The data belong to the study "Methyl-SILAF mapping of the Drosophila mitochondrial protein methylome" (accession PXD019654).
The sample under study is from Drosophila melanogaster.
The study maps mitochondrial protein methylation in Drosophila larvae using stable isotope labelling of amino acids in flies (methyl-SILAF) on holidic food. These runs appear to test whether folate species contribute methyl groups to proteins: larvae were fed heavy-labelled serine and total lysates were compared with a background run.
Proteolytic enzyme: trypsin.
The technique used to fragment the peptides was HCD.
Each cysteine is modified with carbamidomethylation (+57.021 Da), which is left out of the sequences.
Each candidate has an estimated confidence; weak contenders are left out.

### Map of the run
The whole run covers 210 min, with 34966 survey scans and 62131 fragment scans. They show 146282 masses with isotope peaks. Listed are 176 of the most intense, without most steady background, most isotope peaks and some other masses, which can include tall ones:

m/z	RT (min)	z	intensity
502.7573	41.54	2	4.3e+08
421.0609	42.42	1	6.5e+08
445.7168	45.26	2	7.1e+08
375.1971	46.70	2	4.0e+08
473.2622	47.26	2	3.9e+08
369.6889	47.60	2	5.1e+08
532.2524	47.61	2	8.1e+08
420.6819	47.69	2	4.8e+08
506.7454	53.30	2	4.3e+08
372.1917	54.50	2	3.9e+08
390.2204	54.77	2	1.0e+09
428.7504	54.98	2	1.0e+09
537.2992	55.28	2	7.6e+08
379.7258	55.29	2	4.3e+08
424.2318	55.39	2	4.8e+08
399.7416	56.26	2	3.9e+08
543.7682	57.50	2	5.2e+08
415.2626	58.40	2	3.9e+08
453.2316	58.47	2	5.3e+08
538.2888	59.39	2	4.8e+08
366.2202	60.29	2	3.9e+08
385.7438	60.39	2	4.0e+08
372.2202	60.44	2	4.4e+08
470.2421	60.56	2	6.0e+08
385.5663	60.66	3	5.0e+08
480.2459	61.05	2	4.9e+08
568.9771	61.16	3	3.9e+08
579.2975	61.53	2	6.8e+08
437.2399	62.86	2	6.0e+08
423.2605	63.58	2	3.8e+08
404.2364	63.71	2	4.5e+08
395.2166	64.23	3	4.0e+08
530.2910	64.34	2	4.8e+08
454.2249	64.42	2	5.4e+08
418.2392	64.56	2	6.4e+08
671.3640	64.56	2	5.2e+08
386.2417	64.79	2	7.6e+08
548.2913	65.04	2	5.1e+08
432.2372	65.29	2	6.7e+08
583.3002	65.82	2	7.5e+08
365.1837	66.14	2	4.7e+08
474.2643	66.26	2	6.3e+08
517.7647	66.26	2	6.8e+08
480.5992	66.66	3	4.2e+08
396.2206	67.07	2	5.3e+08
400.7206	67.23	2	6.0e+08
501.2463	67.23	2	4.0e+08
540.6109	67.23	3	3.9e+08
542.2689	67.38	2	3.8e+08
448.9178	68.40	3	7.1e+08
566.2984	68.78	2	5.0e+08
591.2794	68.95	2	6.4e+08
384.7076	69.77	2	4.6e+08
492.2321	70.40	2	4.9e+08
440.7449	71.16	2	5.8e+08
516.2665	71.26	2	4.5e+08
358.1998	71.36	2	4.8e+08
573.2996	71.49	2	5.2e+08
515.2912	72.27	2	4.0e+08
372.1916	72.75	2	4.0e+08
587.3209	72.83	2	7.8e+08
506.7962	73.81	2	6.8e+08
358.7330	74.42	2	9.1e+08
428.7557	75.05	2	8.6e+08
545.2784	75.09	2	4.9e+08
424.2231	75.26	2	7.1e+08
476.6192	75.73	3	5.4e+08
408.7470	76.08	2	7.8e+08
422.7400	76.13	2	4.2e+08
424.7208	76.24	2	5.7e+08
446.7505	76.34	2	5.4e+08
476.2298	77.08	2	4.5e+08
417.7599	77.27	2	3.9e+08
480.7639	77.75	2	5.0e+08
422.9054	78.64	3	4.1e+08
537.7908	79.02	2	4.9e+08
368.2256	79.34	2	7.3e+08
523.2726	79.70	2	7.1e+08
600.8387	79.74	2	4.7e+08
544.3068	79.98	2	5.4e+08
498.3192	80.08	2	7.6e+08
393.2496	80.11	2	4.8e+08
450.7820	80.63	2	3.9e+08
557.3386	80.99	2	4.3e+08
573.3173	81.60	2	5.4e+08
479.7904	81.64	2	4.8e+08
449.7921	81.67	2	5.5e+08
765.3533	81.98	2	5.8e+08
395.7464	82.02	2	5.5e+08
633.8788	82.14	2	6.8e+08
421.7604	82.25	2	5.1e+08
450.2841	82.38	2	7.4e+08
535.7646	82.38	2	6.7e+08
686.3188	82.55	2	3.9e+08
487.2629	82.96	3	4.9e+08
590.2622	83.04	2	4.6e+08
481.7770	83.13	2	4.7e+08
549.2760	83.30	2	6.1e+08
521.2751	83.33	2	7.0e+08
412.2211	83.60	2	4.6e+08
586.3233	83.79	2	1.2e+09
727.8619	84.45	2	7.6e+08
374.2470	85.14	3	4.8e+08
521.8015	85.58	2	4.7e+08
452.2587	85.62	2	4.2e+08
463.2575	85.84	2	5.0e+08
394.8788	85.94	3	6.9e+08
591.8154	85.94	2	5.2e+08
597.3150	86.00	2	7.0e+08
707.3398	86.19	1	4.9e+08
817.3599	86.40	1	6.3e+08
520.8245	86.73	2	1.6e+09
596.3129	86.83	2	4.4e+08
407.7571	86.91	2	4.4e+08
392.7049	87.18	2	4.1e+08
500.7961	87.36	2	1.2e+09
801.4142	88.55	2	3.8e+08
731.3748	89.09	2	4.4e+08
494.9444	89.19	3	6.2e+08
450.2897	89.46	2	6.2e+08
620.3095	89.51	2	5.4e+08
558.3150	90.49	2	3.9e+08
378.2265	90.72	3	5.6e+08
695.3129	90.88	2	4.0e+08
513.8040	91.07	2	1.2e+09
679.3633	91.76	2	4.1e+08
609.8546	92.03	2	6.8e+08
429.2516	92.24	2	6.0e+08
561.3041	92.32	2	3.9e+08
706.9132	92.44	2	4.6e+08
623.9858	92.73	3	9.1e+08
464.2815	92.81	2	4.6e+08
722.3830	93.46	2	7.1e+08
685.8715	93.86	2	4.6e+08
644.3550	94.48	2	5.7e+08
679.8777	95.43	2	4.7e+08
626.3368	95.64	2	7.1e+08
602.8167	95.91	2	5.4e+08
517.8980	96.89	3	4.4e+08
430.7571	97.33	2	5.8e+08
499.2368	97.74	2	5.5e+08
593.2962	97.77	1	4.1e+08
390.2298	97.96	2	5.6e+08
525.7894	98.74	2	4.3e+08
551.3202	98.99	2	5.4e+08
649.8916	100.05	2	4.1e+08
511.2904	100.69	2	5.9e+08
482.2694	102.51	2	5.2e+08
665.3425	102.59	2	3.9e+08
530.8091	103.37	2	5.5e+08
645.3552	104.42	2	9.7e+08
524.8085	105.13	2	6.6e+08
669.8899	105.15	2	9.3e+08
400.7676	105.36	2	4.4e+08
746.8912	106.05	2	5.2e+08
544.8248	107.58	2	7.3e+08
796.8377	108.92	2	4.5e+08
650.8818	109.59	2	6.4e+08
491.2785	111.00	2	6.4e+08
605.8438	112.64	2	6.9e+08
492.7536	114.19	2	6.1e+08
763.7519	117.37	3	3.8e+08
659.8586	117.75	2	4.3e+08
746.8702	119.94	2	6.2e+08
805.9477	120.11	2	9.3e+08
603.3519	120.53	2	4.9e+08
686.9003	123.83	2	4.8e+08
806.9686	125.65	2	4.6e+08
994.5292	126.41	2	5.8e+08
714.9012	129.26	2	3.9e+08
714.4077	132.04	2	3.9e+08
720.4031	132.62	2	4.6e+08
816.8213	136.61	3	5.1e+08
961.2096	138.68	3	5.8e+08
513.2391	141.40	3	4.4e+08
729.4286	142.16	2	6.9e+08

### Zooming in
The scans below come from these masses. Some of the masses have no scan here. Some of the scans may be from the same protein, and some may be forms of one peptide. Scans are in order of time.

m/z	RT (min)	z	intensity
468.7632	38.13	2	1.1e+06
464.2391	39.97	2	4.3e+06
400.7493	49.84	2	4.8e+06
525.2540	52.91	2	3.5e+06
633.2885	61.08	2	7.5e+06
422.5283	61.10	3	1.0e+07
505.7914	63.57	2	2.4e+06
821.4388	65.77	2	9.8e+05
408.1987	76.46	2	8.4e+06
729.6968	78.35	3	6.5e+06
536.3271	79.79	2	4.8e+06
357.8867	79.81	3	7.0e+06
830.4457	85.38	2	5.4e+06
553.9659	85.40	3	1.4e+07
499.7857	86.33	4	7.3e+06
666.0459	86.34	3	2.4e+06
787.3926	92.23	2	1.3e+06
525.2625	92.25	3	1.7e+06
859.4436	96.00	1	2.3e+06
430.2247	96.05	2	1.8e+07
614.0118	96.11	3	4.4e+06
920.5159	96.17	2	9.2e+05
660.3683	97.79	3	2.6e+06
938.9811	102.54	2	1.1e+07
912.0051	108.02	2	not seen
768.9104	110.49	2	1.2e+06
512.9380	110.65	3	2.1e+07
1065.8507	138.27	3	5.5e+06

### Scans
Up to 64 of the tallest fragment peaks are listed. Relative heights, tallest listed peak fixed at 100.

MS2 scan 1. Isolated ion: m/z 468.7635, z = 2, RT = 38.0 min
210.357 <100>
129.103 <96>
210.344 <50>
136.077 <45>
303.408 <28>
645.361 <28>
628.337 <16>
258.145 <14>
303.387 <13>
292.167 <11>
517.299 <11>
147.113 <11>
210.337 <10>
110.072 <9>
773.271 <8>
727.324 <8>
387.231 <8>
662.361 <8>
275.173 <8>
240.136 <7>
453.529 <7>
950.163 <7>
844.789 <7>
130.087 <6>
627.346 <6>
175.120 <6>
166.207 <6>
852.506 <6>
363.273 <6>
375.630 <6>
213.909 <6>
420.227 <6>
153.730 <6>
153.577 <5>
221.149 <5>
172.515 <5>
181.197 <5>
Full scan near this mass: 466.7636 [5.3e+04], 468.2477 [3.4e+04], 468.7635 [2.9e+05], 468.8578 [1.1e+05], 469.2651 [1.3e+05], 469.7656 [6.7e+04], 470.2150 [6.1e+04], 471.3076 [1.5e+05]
Annotated peaks: y1-H2O = 129.103, y1-NH3 = 130.087, Y immonium = 136.077, y1 = 147.113, y2-NH3 = 258.145, y2 = 275.173, b2 = 292.167, y6²⁺ = 387.231, b3 = 420.227, y4 = 517.299, y5-H2O = 627.346, y5-NH3 = 628.337, y5 = 645.361, b5 = 662.361
Assignment: YKQLEQK [0.99]

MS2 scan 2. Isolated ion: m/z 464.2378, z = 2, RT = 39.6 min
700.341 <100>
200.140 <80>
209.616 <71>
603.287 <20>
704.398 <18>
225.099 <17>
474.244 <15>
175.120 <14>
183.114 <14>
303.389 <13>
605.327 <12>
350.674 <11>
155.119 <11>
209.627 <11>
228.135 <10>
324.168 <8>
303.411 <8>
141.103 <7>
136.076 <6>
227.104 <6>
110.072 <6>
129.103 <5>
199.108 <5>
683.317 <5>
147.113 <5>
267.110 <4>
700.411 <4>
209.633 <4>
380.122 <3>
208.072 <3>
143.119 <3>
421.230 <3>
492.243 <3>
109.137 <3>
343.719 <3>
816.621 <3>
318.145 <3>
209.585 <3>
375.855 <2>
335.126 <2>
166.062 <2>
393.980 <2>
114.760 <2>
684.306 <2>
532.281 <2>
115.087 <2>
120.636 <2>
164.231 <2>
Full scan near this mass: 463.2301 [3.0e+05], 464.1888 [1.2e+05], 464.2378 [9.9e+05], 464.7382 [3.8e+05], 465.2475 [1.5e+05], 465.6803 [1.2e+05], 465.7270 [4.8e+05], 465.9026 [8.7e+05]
Annotated peaks: y1 = 175.120, internal-PE-CO = 199.108, a2 = 200.140, internal-PE = 227.104, b2 = 228.135, y6²⁺ = 350.674, y4 = 474.244, y5 = 603.287, y6-NH3 = 683.317, y6 = 700.341
Assignment: NIPENNAR [0.95]

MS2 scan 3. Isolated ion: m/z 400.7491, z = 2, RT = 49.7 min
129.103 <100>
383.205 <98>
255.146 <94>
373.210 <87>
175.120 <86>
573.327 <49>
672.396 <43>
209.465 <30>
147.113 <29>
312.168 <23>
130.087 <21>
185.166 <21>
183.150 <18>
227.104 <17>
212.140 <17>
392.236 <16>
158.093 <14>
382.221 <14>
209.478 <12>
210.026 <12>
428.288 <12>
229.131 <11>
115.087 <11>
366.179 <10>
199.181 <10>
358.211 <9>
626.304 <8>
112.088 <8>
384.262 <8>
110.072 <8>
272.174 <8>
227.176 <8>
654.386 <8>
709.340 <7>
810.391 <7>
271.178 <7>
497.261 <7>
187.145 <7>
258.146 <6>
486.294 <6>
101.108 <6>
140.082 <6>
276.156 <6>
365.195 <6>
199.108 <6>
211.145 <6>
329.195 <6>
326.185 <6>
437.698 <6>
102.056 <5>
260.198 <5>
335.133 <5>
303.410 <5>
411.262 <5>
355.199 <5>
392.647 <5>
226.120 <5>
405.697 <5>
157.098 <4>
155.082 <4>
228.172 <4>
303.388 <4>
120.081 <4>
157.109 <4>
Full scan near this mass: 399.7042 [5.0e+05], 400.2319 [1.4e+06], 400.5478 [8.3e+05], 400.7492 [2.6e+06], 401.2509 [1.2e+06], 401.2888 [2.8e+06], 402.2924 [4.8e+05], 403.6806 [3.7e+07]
Annotated peaks: a1 = 101.108, E immonium = 102.056, y1-H2O = 129.103, y1-NH3 = 130.087, y1 = 147.113, b2-NH3 = 211.145, b2 = 228.172, y2-H2O = 258.146, y2 = 276.156, y3-H2O = 355.199, y3 = 373.210, precursor-NH3²⁺ = 392.236, b4-NH3 = 411.262, b4 = 428.288, y4 = 486.294, y5 = 573.327, b6 = 654.386, y6 = 672.396
Assignment: KVSLPEK [0.99]

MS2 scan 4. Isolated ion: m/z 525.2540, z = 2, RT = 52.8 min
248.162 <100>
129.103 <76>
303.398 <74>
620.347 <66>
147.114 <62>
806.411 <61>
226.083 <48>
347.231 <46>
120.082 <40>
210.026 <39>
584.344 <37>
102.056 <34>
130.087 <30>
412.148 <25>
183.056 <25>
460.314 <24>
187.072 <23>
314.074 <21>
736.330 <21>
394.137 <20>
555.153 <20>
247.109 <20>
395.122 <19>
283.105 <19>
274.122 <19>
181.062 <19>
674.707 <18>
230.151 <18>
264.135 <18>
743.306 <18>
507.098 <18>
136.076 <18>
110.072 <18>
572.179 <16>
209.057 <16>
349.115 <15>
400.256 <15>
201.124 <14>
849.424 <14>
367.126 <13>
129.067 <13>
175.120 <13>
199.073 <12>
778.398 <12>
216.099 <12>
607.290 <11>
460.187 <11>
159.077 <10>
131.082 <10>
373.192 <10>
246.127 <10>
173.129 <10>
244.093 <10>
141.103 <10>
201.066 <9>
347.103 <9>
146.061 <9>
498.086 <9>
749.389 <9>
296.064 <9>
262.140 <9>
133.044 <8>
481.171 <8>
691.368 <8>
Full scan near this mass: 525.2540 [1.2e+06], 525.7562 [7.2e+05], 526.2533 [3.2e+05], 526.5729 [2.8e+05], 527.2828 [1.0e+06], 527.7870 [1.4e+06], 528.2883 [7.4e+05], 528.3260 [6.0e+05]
Annotated peaks: a1 = 102.056, y1-H2O = 129.103, y1-NH3 = 130.087, C(cam) immonium = 133.044, y1 = 147.114, a2 = 216.099, b2-H2O = 226.083, y2-H2O = 230.151, b2 = 244.093, y2 = 248.162, b3-H2O = 283.105, internal-GEC = 347.103, y3 = 347.231, internal-CLV = 373.192, b4-H2O = 412.148, internal-GECL = 460.187, y4 = 460.314, b5-H2O = 572.179, y5 = 620.347, y6 = 749.389, y7 = 806.411
Assignment: ENGECLVTK [0.99]

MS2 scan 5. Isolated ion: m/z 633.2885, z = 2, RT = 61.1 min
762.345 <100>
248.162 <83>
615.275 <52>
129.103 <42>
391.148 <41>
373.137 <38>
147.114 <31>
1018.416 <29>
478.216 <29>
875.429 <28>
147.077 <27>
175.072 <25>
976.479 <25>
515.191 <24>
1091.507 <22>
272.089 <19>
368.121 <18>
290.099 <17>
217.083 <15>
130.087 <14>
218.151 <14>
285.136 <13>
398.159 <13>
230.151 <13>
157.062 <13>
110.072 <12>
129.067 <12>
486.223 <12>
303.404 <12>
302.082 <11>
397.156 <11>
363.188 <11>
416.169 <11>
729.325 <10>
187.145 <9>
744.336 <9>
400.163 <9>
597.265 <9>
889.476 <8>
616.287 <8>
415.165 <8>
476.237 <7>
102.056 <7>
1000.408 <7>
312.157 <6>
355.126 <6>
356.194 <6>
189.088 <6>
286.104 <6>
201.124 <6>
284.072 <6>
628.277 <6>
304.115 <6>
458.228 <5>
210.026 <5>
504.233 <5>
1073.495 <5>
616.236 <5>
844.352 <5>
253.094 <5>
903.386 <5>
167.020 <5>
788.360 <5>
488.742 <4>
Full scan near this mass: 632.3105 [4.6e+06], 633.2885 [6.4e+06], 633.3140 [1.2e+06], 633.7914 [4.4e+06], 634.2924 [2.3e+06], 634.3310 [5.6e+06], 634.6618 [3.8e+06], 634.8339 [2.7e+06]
Annotated peaks: H immonium = 110.072, y1-H2O = 129.103, y1-NH3 = 130.087, a2 = 147.077, y1 = 147.114, b2-H2O = 157.062, b2 = 175.072, internal-DT-CO = 189.088, internal-DT = 217.083, y2-H2O = 230.151, y2 = 248.162, internal-HD = 253.094, b3-H2O = 272.089, internal-FH = 285.136, internal-SDT-H2O = 286.104, b3 = 290.099, internal-SDT = 304.115, y3 = 363.188, internal-HDD = 368.121, b4-H2O = 373.137, b4 = 391.148, internal-FHD = 400.163, a5 = 476.237, y4 = 478.216, b5-H2O = 486.223, y8²⁺ = 488.742, b5 = 504.233, internal-FHDD = 515.191, y5-H2O = 597.265, y5 = 615.275, y6-H2O = 744.336, y6 = 762.345, b7 = 788.360, y7 = 875.429, b8 = 903.386, y8 = 976.479, b9-H2O = 1000.408, b9 = 1018.416, y9-H2O = 1073.495, y9 = 1091.507
Assignment: SSDTIFHDDTK [0.99]

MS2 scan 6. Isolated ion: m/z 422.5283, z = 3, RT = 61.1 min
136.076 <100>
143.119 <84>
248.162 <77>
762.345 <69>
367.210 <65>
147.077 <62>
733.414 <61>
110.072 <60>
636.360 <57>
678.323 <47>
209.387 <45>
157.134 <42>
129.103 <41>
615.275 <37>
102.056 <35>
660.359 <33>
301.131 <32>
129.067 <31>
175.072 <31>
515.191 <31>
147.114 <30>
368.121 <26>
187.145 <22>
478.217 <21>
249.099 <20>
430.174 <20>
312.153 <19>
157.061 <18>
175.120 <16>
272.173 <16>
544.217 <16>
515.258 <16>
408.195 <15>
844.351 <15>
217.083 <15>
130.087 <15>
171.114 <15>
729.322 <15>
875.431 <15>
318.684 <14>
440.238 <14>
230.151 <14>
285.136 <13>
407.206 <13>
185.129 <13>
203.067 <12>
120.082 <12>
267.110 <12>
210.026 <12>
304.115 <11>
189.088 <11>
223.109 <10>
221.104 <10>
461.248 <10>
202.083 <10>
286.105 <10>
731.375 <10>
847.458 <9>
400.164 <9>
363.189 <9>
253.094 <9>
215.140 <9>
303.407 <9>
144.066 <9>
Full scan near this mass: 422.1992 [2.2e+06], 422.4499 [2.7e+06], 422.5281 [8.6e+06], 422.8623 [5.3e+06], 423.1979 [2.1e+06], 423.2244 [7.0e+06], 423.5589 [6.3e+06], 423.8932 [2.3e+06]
Same neutral mass as scan 5, at another charge and at about the same time. The peaks in common include that scan's b2, y1, y2, y3, y4, y5, y6 and y7.
Annotated peaks: H immonium = 110.072, F immonium = 120.082, y1-H2O = 129.103, y1-NH3 = 130.087, a2 = 147.077, y1 = 147.114, b2-H2O = 157.061, b2 = 175.072, y2-H2O = 230.151, y2 = 248.162, internal-SDT-H2O = 286.105, internal-SDT = 304.115, y3 = 363.189, internal-HDD = 368.121, internal-FHD = 400.164, y4 = 478.217, internal-FHDD = 515.191, y5 = 615.275, y6 = 762.345, y7 = 875.431
Assignment: SSDTIFHDDTK [0.99]
Likely co-fragmented peptide: GLYSNPPVHGAR, charge 3, m/z 423.22; its peaks: b2 = 171.114, y1 = 175.120, y4 = 440.238, y6 = 636.360, y7 = 733.414, y8 = 847.458

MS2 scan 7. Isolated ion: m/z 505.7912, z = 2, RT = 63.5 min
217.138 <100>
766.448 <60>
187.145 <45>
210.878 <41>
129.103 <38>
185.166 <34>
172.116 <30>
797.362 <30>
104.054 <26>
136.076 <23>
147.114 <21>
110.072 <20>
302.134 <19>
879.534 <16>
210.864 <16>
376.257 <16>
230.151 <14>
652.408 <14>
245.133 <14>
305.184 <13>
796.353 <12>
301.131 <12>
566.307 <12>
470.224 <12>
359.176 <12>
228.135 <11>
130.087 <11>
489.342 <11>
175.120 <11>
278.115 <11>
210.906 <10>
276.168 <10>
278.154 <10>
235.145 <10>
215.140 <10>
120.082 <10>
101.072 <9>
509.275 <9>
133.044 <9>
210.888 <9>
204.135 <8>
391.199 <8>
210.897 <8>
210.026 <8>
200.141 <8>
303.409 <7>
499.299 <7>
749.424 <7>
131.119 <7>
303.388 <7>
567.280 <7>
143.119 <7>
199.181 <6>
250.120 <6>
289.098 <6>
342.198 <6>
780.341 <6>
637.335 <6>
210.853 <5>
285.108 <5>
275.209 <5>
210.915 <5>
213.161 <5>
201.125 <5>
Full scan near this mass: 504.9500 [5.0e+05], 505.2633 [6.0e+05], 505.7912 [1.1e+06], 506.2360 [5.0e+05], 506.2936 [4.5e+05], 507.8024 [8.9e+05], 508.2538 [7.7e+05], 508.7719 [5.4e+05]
Annotated peaks: M immonium = 104.054, y1-H2O = 129.103, y1-NH3 = 130.087, Y immonium = 136.076, y1 = 147.114, a2 = 217.138, b2 = 245.133, y2 = 275.209, b3 = 359.176, y3 = 376.257, internal-INY = 391.199, y4 = 489.342, y5 = 652.408, y6-NH3 = 749.424, y6 = 766.448, y7 = 879.534
Assignment: MINYITKK [0.99]

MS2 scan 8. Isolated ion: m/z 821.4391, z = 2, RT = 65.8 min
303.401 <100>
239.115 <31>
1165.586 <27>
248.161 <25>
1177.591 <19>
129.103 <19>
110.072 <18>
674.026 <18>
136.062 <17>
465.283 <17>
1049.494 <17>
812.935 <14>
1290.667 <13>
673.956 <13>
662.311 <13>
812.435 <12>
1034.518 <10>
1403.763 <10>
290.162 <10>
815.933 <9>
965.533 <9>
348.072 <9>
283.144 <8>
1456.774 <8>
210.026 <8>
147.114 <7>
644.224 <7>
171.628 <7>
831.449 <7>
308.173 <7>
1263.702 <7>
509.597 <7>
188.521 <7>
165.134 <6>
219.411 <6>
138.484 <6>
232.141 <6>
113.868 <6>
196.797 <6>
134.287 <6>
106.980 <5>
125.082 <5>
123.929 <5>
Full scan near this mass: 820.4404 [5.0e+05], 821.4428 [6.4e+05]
Annotated peaks: H immonium = 110.072, y1-H2O = 129.103, y1 = 147.114, b2 = 239.115, y2 = 248.161, b4 = 465.283, precursor-H2O²⁺ = 812.435, precursor-H2O²⁺ 13C = 812.935, y9 = 1049.494, y10 = 1177.591, y11 = 1290.667, y12 = 1403.763
Assignment: HTILKENGECLVTK [0.90]

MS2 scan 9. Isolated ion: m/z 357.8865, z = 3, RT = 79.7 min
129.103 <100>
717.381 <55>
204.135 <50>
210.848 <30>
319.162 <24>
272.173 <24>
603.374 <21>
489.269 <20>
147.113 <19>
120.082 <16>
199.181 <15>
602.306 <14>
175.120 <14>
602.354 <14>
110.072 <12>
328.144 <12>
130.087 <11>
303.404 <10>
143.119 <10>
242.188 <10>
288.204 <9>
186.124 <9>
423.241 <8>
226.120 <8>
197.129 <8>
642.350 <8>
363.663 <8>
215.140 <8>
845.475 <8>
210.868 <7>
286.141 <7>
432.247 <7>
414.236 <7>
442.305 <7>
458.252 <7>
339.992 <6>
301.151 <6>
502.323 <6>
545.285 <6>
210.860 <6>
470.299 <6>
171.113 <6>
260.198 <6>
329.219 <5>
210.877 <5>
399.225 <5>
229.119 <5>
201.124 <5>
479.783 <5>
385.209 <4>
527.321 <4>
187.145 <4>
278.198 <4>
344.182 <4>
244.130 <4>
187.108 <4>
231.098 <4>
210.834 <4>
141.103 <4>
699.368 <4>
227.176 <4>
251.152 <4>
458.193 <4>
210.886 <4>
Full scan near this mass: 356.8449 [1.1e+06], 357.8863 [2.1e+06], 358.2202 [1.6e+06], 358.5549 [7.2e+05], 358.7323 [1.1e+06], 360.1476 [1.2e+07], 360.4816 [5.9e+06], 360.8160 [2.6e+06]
Annotated peaks: y1-H2O = 129.103, y1-NH3 = 130.087, y1 = 147.113, y2-H2O = 186.124, y2-NH3 = 187.108, a2 = 199.181, y2 = 204.135, b2 = 227.176, internal-DLG = 286.141, y3-H2O = 301.151, y3 = 319.162, internal-DLGL = 399.225, y4-H2O = 414.236, y8²⁺ = 423.241, y4 = 432.247, a4 = 442.305, b4 = 470.299, y9²⁺ = 479.783, y5 = 489.269, y6 = 602.354, y7-H2O = 699.368, y7 = 717.381, y8 = 845.475
Assignment: ILKDLGLDGK [0.99]

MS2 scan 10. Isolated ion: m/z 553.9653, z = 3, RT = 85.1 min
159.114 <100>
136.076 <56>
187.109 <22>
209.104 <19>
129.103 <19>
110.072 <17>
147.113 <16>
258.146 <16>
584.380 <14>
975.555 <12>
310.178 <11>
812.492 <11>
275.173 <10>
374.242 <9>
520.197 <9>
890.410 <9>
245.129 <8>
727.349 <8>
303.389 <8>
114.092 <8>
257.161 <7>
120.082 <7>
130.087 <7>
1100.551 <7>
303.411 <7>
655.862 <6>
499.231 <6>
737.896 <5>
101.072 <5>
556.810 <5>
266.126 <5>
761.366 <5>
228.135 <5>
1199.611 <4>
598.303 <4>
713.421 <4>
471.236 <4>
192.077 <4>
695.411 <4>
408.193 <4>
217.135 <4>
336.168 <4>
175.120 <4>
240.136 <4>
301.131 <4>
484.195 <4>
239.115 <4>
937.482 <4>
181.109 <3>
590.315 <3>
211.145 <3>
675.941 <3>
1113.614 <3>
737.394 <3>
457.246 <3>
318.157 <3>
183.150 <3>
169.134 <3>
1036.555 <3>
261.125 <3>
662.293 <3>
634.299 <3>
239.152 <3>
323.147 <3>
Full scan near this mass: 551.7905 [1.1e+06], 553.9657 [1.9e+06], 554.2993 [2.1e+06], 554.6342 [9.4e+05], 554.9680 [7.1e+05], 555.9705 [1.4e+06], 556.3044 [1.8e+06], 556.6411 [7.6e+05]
Annotated peaks: Q immonium = 101.072, H immonium = 110.072, y1-H2O = 129.103, y1-NH3 = 130.087, Y immonium = 136.076, y1 = 147.113, a2 = 159.114, internal-PI-CO = 183.150, b2 = 187.109, internal-PI = 211.145, internal-VQ = 228.135, internal-TH = 239.115, y2-H2O = 257.161, y2-NH3 = 258.146, internal-YP = 261.125, y2 = 275.173, internal-HY = 301.131, internal-PTH-H2O = 318.157, internal-PTH = 336.168, y3 = 374.242, internal-YPTH = 499.231, y9²⁺ = 556.810, y5 = 584.380, internal-PTHYV = 598.303, y11²⁺ = 655.862, y6-H2O = 695.411, y6 = 713.421, internal-PTHYVE = 727.349, y12²⁺ = 737.394, y7 = 812.492, y8 = 975.555
Assignment: SVYPTHYVEPIVQK [0.99]

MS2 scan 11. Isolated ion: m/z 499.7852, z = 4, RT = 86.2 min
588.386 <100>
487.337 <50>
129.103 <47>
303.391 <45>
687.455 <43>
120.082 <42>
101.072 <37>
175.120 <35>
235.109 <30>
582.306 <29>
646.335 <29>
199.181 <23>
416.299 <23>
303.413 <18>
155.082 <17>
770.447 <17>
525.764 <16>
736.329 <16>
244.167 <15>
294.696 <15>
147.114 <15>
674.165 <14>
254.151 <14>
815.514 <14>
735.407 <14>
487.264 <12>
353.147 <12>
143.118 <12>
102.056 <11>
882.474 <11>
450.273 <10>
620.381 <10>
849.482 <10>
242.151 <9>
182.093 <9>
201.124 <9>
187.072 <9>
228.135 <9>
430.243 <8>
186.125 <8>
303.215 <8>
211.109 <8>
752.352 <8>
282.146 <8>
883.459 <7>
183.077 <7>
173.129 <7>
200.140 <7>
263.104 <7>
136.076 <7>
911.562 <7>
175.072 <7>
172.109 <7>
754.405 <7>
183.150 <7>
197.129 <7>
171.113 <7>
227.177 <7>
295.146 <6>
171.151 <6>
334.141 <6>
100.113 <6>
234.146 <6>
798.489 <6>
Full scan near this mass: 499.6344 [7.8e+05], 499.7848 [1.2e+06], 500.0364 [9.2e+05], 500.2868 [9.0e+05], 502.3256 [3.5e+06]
Annotated peaks: a1 = 101.072, E immonium = 102.056, internal-AV-CO = 143.118, internal-AV = 171.113, a2 = 172.109, internal-VT-CO = 173.129, y1 = 175.120, b2-H2O = 182.093, b2-NH3 = 183.077, internal-LL-CO = 199.181, y3-NH3²⁺ = 200.140, internal-VT = 201.124, internal-LL = 227.177, internal-QV = 228.135, internal-LQ = 242.151, b3-NH3 = 282.146, y5²⁺ = 294.696, y2 = 303.215, y3 = 416.299, y4 = 487.337, b9-H2O²⁺ = 525.764, b10-H2O²⁺ = 582.306, y5 = 588.386, b11-H2O²⁺ = 646.335, y6 = 687.455, y7-NH3 = 798.489, y7 = 815.514, y14²⁺ = 849.482
Assignment: QAVENCRPLLQVTAIKR [0.99]

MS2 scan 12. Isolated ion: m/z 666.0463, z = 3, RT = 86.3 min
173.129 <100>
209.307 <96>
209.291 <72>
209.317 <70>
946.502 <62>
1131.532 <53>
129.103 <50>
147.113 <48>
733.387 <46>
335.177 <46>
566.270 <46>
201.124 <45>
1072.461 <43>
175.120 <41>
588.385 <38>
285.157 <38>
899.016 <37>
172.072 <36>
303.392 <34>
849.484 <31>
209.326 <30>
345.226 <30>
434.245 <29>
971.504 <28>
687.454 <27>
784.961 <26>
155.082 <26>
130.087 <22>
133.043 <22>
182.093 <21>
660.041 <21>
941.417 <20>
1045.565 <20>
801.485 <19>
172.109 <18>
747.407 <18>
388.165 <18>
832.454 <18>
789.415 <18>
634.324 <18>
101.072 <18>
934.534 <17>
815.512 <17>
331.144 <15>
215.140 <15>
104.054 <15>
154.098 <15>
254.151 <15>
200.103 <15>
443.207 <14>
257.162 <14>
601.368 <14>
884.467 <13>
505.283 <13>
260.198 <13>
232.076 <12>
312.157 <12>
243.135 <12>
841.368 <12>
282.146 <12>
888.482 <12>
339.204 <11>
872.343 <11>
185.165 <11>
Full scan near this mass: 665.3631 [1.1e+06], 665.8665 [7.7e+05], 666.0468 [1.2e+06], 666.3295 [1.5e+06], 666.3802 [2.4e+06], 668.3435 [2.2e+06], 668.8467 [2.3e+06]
Same neutral mass as scan 11, at another charge and at about the same time. The peaks in common include that scan's y1, y5, y6, y7 and y14²⁺.
Annotated peaks: a1 = 101.072, C(cam) immonium = 133.043, a2 = 172.109, y1 = 175.120, b2-H2O = 182.093, b2 = 200.103, b3-NH3 = 282.146, y5 = 588.385, precursor-H2O³⁺ = 660.041, y6 = 687.454, y13²⁺ = 784.961, y7 = 815.512, b7-NH3 = 841.368, y14²⁺ = 849.484, y15²⁺ = 899.016, y16²⁺ = 934.534
Assignment: QAVENCRPLLQVTAIKR [0.99]
Likely co-fragmented peptide: TVCSHIENMIK, charge 2, m/z 666.33; its peaks: y1 = 147.113, b2 = 201.124, y2 = 260.198, y4 = 505.283, y5 = 634.324, y6 = 747.407, y7 = 884.467, b8 = 941.417, y8 = 971.504, b9 = 1072.461, y9 = 1131.532

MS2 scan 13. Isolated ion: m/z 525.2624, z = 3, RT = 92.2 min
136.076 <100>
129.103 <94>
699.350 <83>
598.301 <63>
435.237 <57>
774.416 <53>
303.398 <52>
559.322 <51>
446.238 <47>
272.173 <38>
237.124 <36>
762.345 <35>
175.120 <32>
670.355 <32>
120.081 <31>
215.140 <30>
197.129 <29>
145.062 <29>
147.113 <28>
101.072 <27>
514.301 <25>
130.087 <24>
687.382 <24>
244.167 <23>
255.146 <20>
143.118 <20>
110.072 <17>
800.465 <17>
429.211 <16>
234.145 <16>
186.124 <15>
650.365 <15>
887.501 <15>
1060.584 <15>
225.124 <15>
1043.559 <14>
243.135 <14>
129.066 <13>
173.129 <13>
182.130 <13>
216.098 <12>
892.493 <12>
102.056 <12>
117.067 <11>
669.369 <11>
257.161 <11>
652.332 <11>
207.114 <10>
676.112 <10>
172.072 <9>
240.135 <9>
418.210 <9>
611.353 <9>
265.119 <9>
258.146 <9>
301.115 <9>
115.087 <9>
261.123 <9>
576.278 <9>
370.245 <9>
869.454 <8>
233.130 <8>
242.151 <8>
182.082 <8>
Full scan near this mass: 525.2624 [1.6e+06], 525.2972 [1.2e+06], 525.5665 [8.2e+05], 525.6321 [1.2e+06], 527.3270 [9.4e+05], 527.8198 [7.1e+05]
Annotated peaks: Q immonium = 101.072, E immonium = 102.056, F immonium = 120.081, Y immonium = 136.076, a2 = 145.062, y1 = 175.120, y2-NH3 = 255.146, y2 = 272.173, b3 = 301.115, y3-NH3 = 418.210, b4 = 429.211, y3 = 435.237, b5 = 576.278, y4 = 598.301, y5 = 699.350, b7 = 762.345, y7 = 869.454
Assignment: N(+0.98)GQKFEGITYYPR [0.90] or NGQ(+0.98)KFEGITYYPR [0.10]

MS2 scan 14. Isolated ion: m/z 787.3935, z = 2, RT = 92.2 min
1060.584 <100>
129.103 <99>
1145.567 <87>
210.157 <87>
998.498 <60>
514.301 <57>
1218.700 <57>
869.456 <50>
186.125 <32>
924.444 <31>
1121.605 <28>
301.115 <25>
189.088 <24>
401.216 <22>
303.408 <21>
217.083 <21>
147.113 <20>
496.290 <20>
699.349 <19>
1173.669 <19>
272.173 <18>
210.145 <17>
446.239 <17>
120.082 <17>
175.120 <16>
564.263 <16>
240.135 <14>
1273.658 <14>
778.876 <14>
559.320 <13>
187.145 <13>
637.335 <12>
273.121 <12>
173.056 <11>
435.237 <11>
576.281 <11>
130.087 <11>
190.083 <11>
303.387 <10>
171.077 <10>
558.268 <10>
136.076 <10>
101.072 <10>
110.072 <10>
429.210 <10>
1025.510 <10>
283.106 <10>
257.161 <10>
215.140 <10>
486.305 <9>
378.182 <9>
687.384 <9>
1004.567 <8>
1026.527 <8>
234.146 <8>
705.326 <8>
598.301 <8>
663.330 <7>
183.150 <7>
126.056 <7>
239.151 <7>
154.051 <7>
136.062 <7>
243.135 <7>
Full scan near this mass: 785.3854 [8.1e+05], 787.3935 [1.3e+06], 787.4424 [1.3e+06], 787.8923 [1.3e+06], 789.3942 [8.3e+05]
Same neutral mass as scan 13, in a different charge state and at about the same time. Recurring here: scan 13's b4, b5, y1, y2, y3, y4, y5 and y7.
Annotated peaks: Q immonium = 101.072, F immonium = 120.082, Y immonium = 136.076, b2 = 173.056, y1 = 175.120, y2 = 272.173, a3 = 273.121, b3-H2O = 283.106, b3 = 301.115, a4 = 401.216, b4 = 429.210, y3 = 435.237, b5-H2O = 558.268, b5 = 576.281, y4 = 598.301, y10²⁺ = 637.335, y5 = 699.349, b6 = 705.326, precursor-NH3²⁺ = 778.876, y7 = 869.456, y8 = 998.498, y9 = 1145.567, y10 = 1273.658
Assignment: N(+0.98)GQKFEGITYYPR [0.98]

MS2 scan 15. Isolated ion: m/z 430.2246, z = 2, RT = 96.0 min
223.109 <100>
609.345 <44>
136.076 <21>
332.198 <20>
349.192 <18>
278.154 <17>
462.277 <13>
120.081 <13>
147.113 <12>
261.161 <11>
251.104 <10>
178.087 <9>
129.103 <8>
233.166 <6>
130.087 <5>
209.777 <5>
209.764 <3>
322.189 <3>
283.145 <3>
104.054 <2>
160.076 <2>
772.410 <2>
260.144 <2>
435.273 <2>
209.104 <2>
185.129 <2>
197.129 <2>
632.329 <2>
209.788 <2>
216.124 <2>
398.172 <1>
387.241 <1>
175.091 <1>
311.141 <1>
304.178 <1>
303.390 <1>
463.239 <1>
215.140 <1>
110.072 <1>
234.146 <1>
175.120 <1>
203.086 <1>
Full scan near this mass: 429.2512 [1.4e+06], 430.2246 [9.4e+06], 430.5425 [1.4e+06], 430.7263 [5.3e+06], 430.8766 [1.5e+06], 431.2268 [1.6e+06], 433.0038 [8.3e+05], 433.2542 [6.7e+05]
Annotated peaks: M immonium = 104.054, F immonium = 120.081, y1-H2O = 129.103, y1-NH3 = 130.087, Y immonium = 136.076, y1 = 147.113, internal-AM-CO = 175.091, internal-LA = 185.129, internal-AM = 203.086, a2 = 223.109, internal-FL-CO = 233.166, b2 = 251.104, y2-H2O = 260.144, internal-FL = 261.161, y2 = 278.154, internal-YF-CO = 283.145, internal-YF = 311.141, internal-FLA = 332.198, y3 = 349.192, b3 = 398.172, y4 = 462.277, internal-FLAM = 463.239, y5 = 609.345, y6 = 772.410
Assignment: SYFLAMK [0.99]

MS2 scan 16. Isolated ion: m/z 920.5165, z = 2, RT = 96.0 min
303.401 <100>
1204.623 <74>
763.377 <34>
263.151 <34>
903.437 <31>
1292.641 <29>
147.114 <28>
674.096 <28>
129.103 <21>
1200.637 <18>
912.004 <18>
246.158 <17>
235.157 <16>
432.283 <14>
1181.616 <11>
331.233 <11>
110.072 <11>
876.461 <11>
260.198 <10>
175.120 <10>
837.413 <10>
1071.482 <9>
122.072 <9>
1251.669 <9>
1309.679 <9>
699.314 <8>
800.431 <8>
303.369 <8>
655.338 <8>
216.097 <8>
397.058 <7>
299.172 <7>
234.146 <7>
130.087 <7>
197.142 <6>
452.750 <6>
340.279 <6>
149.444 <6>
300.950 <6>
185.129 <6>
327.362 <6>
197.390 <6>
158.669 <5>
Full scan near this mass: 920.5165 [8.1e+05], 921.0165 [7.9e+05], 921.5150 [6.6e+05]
Annotated peaks: y1-H2O = 129.103, y1-NH3 = 130.087, y1 = 147.114, y2 = 260.198, b3 = 299.172, y3 = 331.233, y4 = 432.283, b11²⁺ = 655.338, precursor-NH3²⁺ = 912.004, b10 = 1181.616, b11-NH3 = 1292.641, b11 = 1309.679
Assignment: QAVENCRPLLQVTAIK [0.90]

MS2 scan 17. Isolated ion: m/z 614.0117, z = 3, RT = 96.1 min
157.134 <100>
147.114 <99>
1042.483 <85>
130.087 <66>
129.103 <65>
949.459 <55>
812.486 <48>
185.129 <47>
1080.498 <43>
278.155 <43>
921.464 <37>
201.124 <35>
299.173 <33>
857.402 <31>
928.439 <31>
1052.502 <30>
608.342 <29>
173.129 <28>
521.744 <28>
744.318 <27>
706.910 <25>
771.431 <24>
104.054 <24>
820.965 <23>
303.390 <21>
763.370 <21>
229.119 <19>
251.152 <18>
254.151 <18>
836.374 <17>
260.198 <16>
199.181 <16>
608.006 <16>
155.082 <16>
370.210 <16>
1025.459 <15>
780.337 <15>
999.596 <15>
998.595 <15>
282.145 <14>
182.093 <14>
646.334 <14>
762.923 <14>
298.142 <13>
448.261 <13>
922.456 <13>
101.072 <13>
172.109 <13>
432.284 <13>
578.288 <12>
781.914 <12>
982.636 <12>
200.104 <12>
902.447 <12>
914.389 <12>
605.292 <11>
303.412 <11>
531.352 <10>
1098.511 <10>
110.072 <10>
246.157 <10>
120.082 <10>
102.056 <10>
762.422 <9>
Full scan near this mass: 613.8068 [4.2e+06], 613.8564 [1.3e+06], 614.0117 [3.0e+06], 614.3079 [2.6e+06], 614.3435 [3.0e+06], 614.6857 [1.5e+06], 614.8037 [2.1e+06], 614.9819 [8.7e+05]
Same neutral mass as scan 16, at another charge and at about the same time. Recurring here: scan 16's b3, y1, y2 and y4.
Annotated peaks: a1 = 101.072, E immonium = 102.056, y1-H2O = 129.103, y1-NH3 = 130.087, y1 = 147.114, a2 = 172.109, b2-H2O = 182.093, b2 = 200.104, y2 = 260.198, b3-NH3 = 282.145, b3 = 299.173, y4 = 432.284, y5 = 531.352, precursor-H2O³⁺ = 608.006, precursor-NH3³⁺ = 608.342, b11-H2O²⁺ = 646.334, y12²⁺ = 706.910, y13-H2O²⁺ = 762.422, y13-NH3²⁺ = 762.923, y13²⁺ = 771.431, b14-H2O²⁺ = 781.914, y14²⁺ = 820.965, y9 = 982.636
Assignment: QAVENCRPLLQVTAIK [0.99]

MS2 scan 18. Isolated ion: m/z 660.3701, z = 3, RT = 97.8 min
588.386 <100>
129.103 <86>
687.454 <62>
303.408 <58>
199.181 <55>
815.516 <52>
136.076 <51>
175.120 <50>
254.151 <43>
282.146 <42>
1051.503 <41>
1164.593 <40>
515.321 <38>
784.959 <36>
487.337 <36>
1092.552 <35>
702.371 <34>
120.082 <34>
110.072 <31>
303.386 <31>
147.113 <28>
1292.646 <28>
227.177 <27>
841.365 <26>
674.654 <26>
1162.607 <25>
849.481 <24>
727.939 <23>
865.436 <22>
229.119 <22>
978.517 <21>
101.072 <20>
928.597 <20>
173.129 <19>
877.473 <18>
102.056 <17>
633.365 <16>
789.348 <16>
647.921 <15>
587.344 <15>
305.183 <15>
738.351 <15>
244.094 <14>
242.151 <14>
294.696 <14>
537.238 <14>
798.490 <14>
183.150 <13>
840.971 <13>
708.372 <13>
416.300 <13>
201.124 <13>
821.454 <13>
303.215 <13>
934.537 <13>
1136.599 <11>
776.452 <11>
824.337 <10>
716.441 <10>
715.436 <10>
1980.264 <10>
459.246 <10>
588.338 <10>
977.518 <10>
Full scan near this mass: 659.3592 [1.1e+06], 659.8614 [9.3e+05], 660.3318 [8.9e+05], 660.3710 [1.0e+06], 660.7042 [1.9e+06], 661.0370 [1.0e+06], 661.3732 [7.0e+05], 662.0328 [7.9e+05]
Against scan 11, this peptide measures about 17.02 Da lighter. The peaks in common include that scan's y2, y3, y4, y5, y5²⁺, y6, y7 and y14²⁺.
Annotated peaks: Q immonium = 101.072, E immonium = 102.056, internal-VT-CO = 173.129, y1 = 175.120, internal-LL-CO = 199.181, internal-VT = 201.124, internal-LL = 227.177, internal-VE = 229.119, internal-LQ = 242.151, internal-EN = 244.094, a3 = 254.151, b3 = 282.146, y5²⁺ = 294.696, y2 = 303.215, y3 = 416.300, y4 = 487.337, y5 = 588.386, y11²⁺ = 647.921, y6 = 687.454, y12²⁺ = 727.939, y13-NH3²⁺ = 776.452, y13²⁺ = 784.959, y7-NH3 = 798.490, y7 = 815.516, b7-NH3 = 824.337, y14-NH3²⁺ = 840.971, b7 = 841.365, y14²⁺ = 849.481, y8 = 928.597, y16²⁺ = 934.537, b9 = 1051.503, a10 = 1136.599, b10 = 1164.593, b11 = 1292.646
Assignment: (-17.03)-QAVENCRPLLQVTAIKR [0.99]

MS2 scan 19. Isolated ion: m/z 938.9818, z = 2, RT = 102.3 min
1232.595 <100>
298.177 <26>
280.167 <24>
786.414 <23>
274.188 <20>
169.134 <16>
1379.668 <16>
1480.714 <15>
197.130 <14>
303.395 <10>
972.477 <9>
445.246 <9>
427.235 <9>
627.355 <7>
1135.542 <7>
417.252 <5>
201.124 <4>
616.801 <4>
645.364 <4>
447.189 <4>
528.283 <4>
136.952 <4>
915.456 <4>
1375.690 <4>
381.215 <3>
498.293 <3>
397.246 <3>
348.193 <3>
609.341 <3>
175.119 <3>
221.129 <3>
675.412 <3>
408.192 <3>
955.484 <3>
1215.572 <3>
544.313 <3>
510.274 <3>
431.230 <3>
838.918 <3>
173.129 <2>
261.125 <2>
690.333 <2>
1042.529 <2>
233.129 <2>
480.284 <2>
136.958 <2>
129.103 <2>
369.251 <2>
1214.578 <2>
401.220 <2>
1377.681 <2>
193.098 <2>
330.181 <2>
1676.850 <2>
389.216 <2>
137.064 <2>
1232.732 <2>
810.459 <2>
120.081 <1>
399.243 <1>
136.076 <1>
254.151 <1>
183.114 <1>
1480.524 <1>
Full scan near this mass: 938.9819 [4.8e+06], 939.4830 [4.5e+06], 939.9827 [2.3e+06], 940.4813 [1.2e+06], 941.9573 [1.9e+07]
Annotated peaks: F immonium = 120.081, Y immonium = 136.076, internal-PV-CO = 169.134, a2 = 173.129, y1 = 175.119, b2-H2O = 183.114, internal-PV = 197.130, b2 = 201.124, internal-PY-CO = 233.129, internal-PY = 261.125, y2 = 274.188, b3-H2O = 280.167, b3 = 298.177, internal-VTF-H2O = 330.181, internal-VTF = 348.193, a4 = 369.251, y3 = 389.216, b4 = 397.246, internal-FPY = 408.192, internal-PVTF = 445.246, internal-PYGE = 447.189, b5-H2O = 480.284, b5 = 498.293, y11²⁺ = 616.801, b6-H2O = 627.355, b6 = 645.364, y12²⁺ = 690.333, y7 = 786.414, y15²⁺ = 838.918, y8 = 915.456, y9 = 972.477, y10 = 1135.542, y11-H2O = 1214.578, y11-NH3 = 1215.572, y11 = 1232.595, y12 = 1379.668, y13 = 1480.714
Assignment: VTPVTFPYGEPTAQDVR [0.99]

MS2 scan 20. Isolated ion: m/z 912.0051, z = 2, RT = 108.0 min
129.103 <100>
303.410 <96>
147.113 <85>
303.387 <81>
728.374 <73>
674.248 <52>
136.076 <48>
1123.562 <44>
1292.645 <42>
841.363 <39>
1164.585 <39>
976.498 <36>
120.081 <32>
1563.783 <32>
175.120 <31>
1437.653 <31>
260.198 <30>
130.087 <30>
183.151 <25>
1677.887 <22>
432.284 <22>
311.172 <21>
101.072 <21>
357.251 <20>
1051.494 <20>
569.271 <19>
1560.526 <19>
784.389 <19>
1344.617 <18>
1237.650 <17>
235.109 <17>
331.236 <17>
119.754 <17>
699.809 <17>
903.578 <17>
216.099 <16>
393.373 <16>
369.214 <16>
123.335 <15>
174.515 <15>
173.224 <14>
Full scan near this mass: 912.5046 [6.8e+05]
Compared with scan 17, this peptide measures about 17.02 Da lighter. Shared peaks include that scan's y1, y2 and y4.
Annotated peaks: Q immonium = 101.072, y1-H2O = 129.103, y1-NH3 = 130.087, y1 = 147.113, y2 = 260.198, y3 = 331.236, y4 = 432.284, b7 = 841.363, b9 = 1051.494, b10 = 1164.585, b11 = 1292.645, b14 = 1563.783
Assignment: (-17.03)-QAVENCRPLLQVTAIK [0.99]

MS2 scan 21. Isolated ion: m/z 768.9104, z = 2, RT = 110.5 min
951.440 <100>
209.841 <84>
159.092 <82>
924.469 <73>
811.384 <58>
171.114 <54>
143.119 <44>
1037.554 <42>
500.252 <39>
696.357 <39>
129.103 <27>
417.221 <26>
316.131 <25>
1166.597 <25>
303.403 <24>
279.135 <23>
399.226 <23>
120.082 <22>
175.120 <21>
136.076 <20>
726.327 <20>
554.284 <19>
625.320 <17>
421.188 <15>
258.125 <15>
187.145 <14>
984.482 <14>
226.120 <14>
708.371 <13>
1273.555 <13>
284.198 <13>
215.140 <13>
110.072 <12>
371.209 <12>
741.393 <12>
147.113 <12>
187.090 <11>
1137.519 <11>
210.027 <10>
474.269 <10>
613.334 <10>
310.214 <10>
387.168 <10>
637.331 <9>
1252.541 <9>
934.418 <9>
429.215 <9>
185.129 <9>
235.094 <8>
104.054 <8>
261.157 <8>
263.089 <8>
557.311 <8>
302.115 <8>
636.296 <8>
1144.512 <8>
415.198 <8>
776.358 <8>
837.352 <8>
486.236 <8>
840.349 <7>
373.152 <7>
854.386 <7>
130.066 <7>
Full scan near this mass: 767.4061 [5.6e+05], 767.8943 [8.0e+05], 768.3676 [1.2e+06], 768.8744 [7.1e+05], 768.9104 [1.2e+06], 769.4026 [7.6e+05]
Annotated peaks: H immonium = 110.072, W immonium = 159.092, y1 = 175.120, b2 = 185.129, b3 = 371.209, internal-AWE = 387.168, y4 = 417.221, internal-WEI = 429.215, b4 = 500.252, y5 = 554.284, b5 = 613.334, y6 = 625.320, y7 = 696.357, y8 = 811.384, y9 = 924.469, y10 = 1037.554, y11 = 1166.597
Assignment: LAWEILDAAHGQGR [0.90]

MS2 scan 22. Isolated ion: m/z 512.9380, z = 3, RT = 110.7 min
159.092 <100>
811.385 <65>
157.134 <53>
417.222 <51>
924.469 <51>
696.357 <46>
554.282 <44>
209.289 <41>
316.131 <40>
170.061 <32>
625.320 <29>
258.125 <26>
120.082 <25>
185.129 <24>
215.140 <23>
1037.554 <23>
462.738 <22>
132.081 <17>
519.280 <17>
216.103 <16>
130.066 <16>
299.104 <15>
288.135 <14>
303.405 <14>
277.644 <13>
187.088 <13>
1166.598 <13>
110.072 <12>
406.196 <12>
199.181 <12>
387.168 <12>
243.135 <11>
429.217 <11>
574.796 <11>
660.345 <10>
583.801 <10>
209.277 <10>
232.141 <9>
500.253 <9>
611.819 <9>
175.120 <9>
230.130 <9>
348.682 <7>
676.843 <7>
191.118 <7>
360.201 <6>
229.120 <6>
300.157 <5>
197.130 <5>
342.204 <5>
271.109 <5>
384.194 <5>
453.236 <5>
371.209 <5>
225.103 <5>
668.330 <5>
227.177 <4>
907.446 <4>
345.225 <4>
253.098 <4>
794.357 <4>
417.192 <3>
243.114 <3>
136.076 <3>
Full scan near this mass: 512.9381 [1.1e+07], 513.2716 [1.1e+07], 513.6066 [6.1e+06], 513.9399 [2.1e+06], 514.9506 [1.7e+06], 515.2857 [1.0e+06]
The same neutral mass as scan 21, at another charge and at about the same time. Shared peaks include scan 21's y4, y5, y6, y7, y8, y9, y10 and y11.
Annotated peaks: H immonium = 110.072, a2 = 157.134, W immonium = 159.092, y1 = 175.120, b2 = 185.129, internal-IL-CO = 199.181, internal-EI-CO = 215.140, internal-IL = 227.177, internal-LD = 229.120, internal-AW-CO = 230.130, y2 = 232.141, internal-EI = 243.135, internal-AW = 258.125, y5²⁺ = 277.644, internal-WE-CO = 288.135, internal-LDA = 300.157, internal-WE = 316.131, internal-ILD = 342.204, y7²⁺ = 348.682, y3 = 360.201, b3 = 371.209, internal-AWE = 387.168, y8²⁺ = 406.196, y4 = 417.222, internal-WEI = 429.217, y9²⁺ = 462.738, b4 = 500.253, y10²⁺ = 519.280, y5 = 554.282, y11-H2O²⁺ = 574.796, y11²⁺ = 583.801, y6 = 625.320, y12-NH3²⁺ = 668.330, y12²⁺ = 676.843, y7 = 696.357, y8-NH3 = 794.357, y8 = 811.385, y9-NH3 = 907.446, y9 = 924.469, y10 = 1037.554, y11 = 1166.598
Assignment: LAWEILDAAHGQGR [0.99]

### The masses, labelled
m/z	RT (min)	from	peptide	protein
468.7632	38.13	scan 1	YKQLEQK	mRpS7
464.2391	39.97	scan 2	NIPENNAR	mRpL30
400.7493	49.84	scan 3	KVSLPEK	mRpS7
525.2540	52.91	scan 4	ENGECLVTK	mRpL30
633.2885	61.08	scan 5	SSDTIFHDDTK	mRpS7
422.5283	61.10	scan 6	SSDTIFHDDTK	mRpS7
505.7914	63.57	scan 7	MINYITKK	mRpS7
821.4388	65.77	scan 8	HTILKENGECLVTK	mRpL30
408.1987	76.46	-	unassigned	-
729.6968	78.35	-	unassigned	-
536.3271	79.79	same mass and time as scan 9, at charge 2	ILKDLGLDGK	mRpL30
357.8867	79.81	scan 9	ILKDLGLDGK	mRpL30
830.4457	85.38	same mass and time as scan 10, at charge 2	SVYPTHYVEPIVQK	mRpS7
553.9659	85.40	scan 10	SVYPTHYVEPIVQK	mRpS7
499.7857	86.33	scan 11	QAVENCRPLLQVTAIKR	mRpS7
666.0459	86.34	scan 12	QAVENCRPLLQVTAIKR	mRpS7
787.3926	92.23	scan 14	N(+0.98)GQKFEGITYYPR	mRpL30
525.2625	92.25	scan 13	N(+0.98)GQKFEGITYYPR (site uncertain)	mRpL30
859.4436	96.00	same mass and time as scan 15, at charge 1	SYFLAMK	mRpS7
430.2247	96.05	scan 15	SYFLAMK	mRpS7
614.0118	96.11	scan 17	QAVENCRPLLQVTAIK	mRpS7
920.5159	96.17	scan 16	QAVENCRPLLQVTAIK	mRpS7
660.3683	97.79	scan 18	(-17.03)-QAVENCRPLLQVTAIKR	mRpS7
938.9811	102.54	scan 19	VTPVTFPYGEPTAQDVR	mRpL30
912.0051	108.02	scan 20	(-17.03)-QAVENCRPLLQVTAIK	mRpS7
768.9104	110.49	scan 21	LAWEILDAAHGQGR	mRpS7
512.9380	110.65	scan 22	LAWEILDAAHGQGR	mRpS7
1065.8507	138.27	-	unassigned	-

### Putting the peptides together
- Scans 1, 3, 5, 6, 7, 10, 11, 12, 15, 16, 17, 18, 20, 21 and 22: 9 peptides of Small ribosomal subunit protein uS7m (mRpS7, Q9VKX4). These scans cover residues 21-41, 59-69, 72-79, 124-140, 156-162 and 174-194 of its 218 residues.
- Scans 2, 4, 8, 9, 13, 14 and 19: 6 peptides of Large ribosomal subunit protein uL30m (mRpL30, Q8SYI9). These scans cover residues 31-43, 76-85, 94-101 and 111-141 of its 180 residues.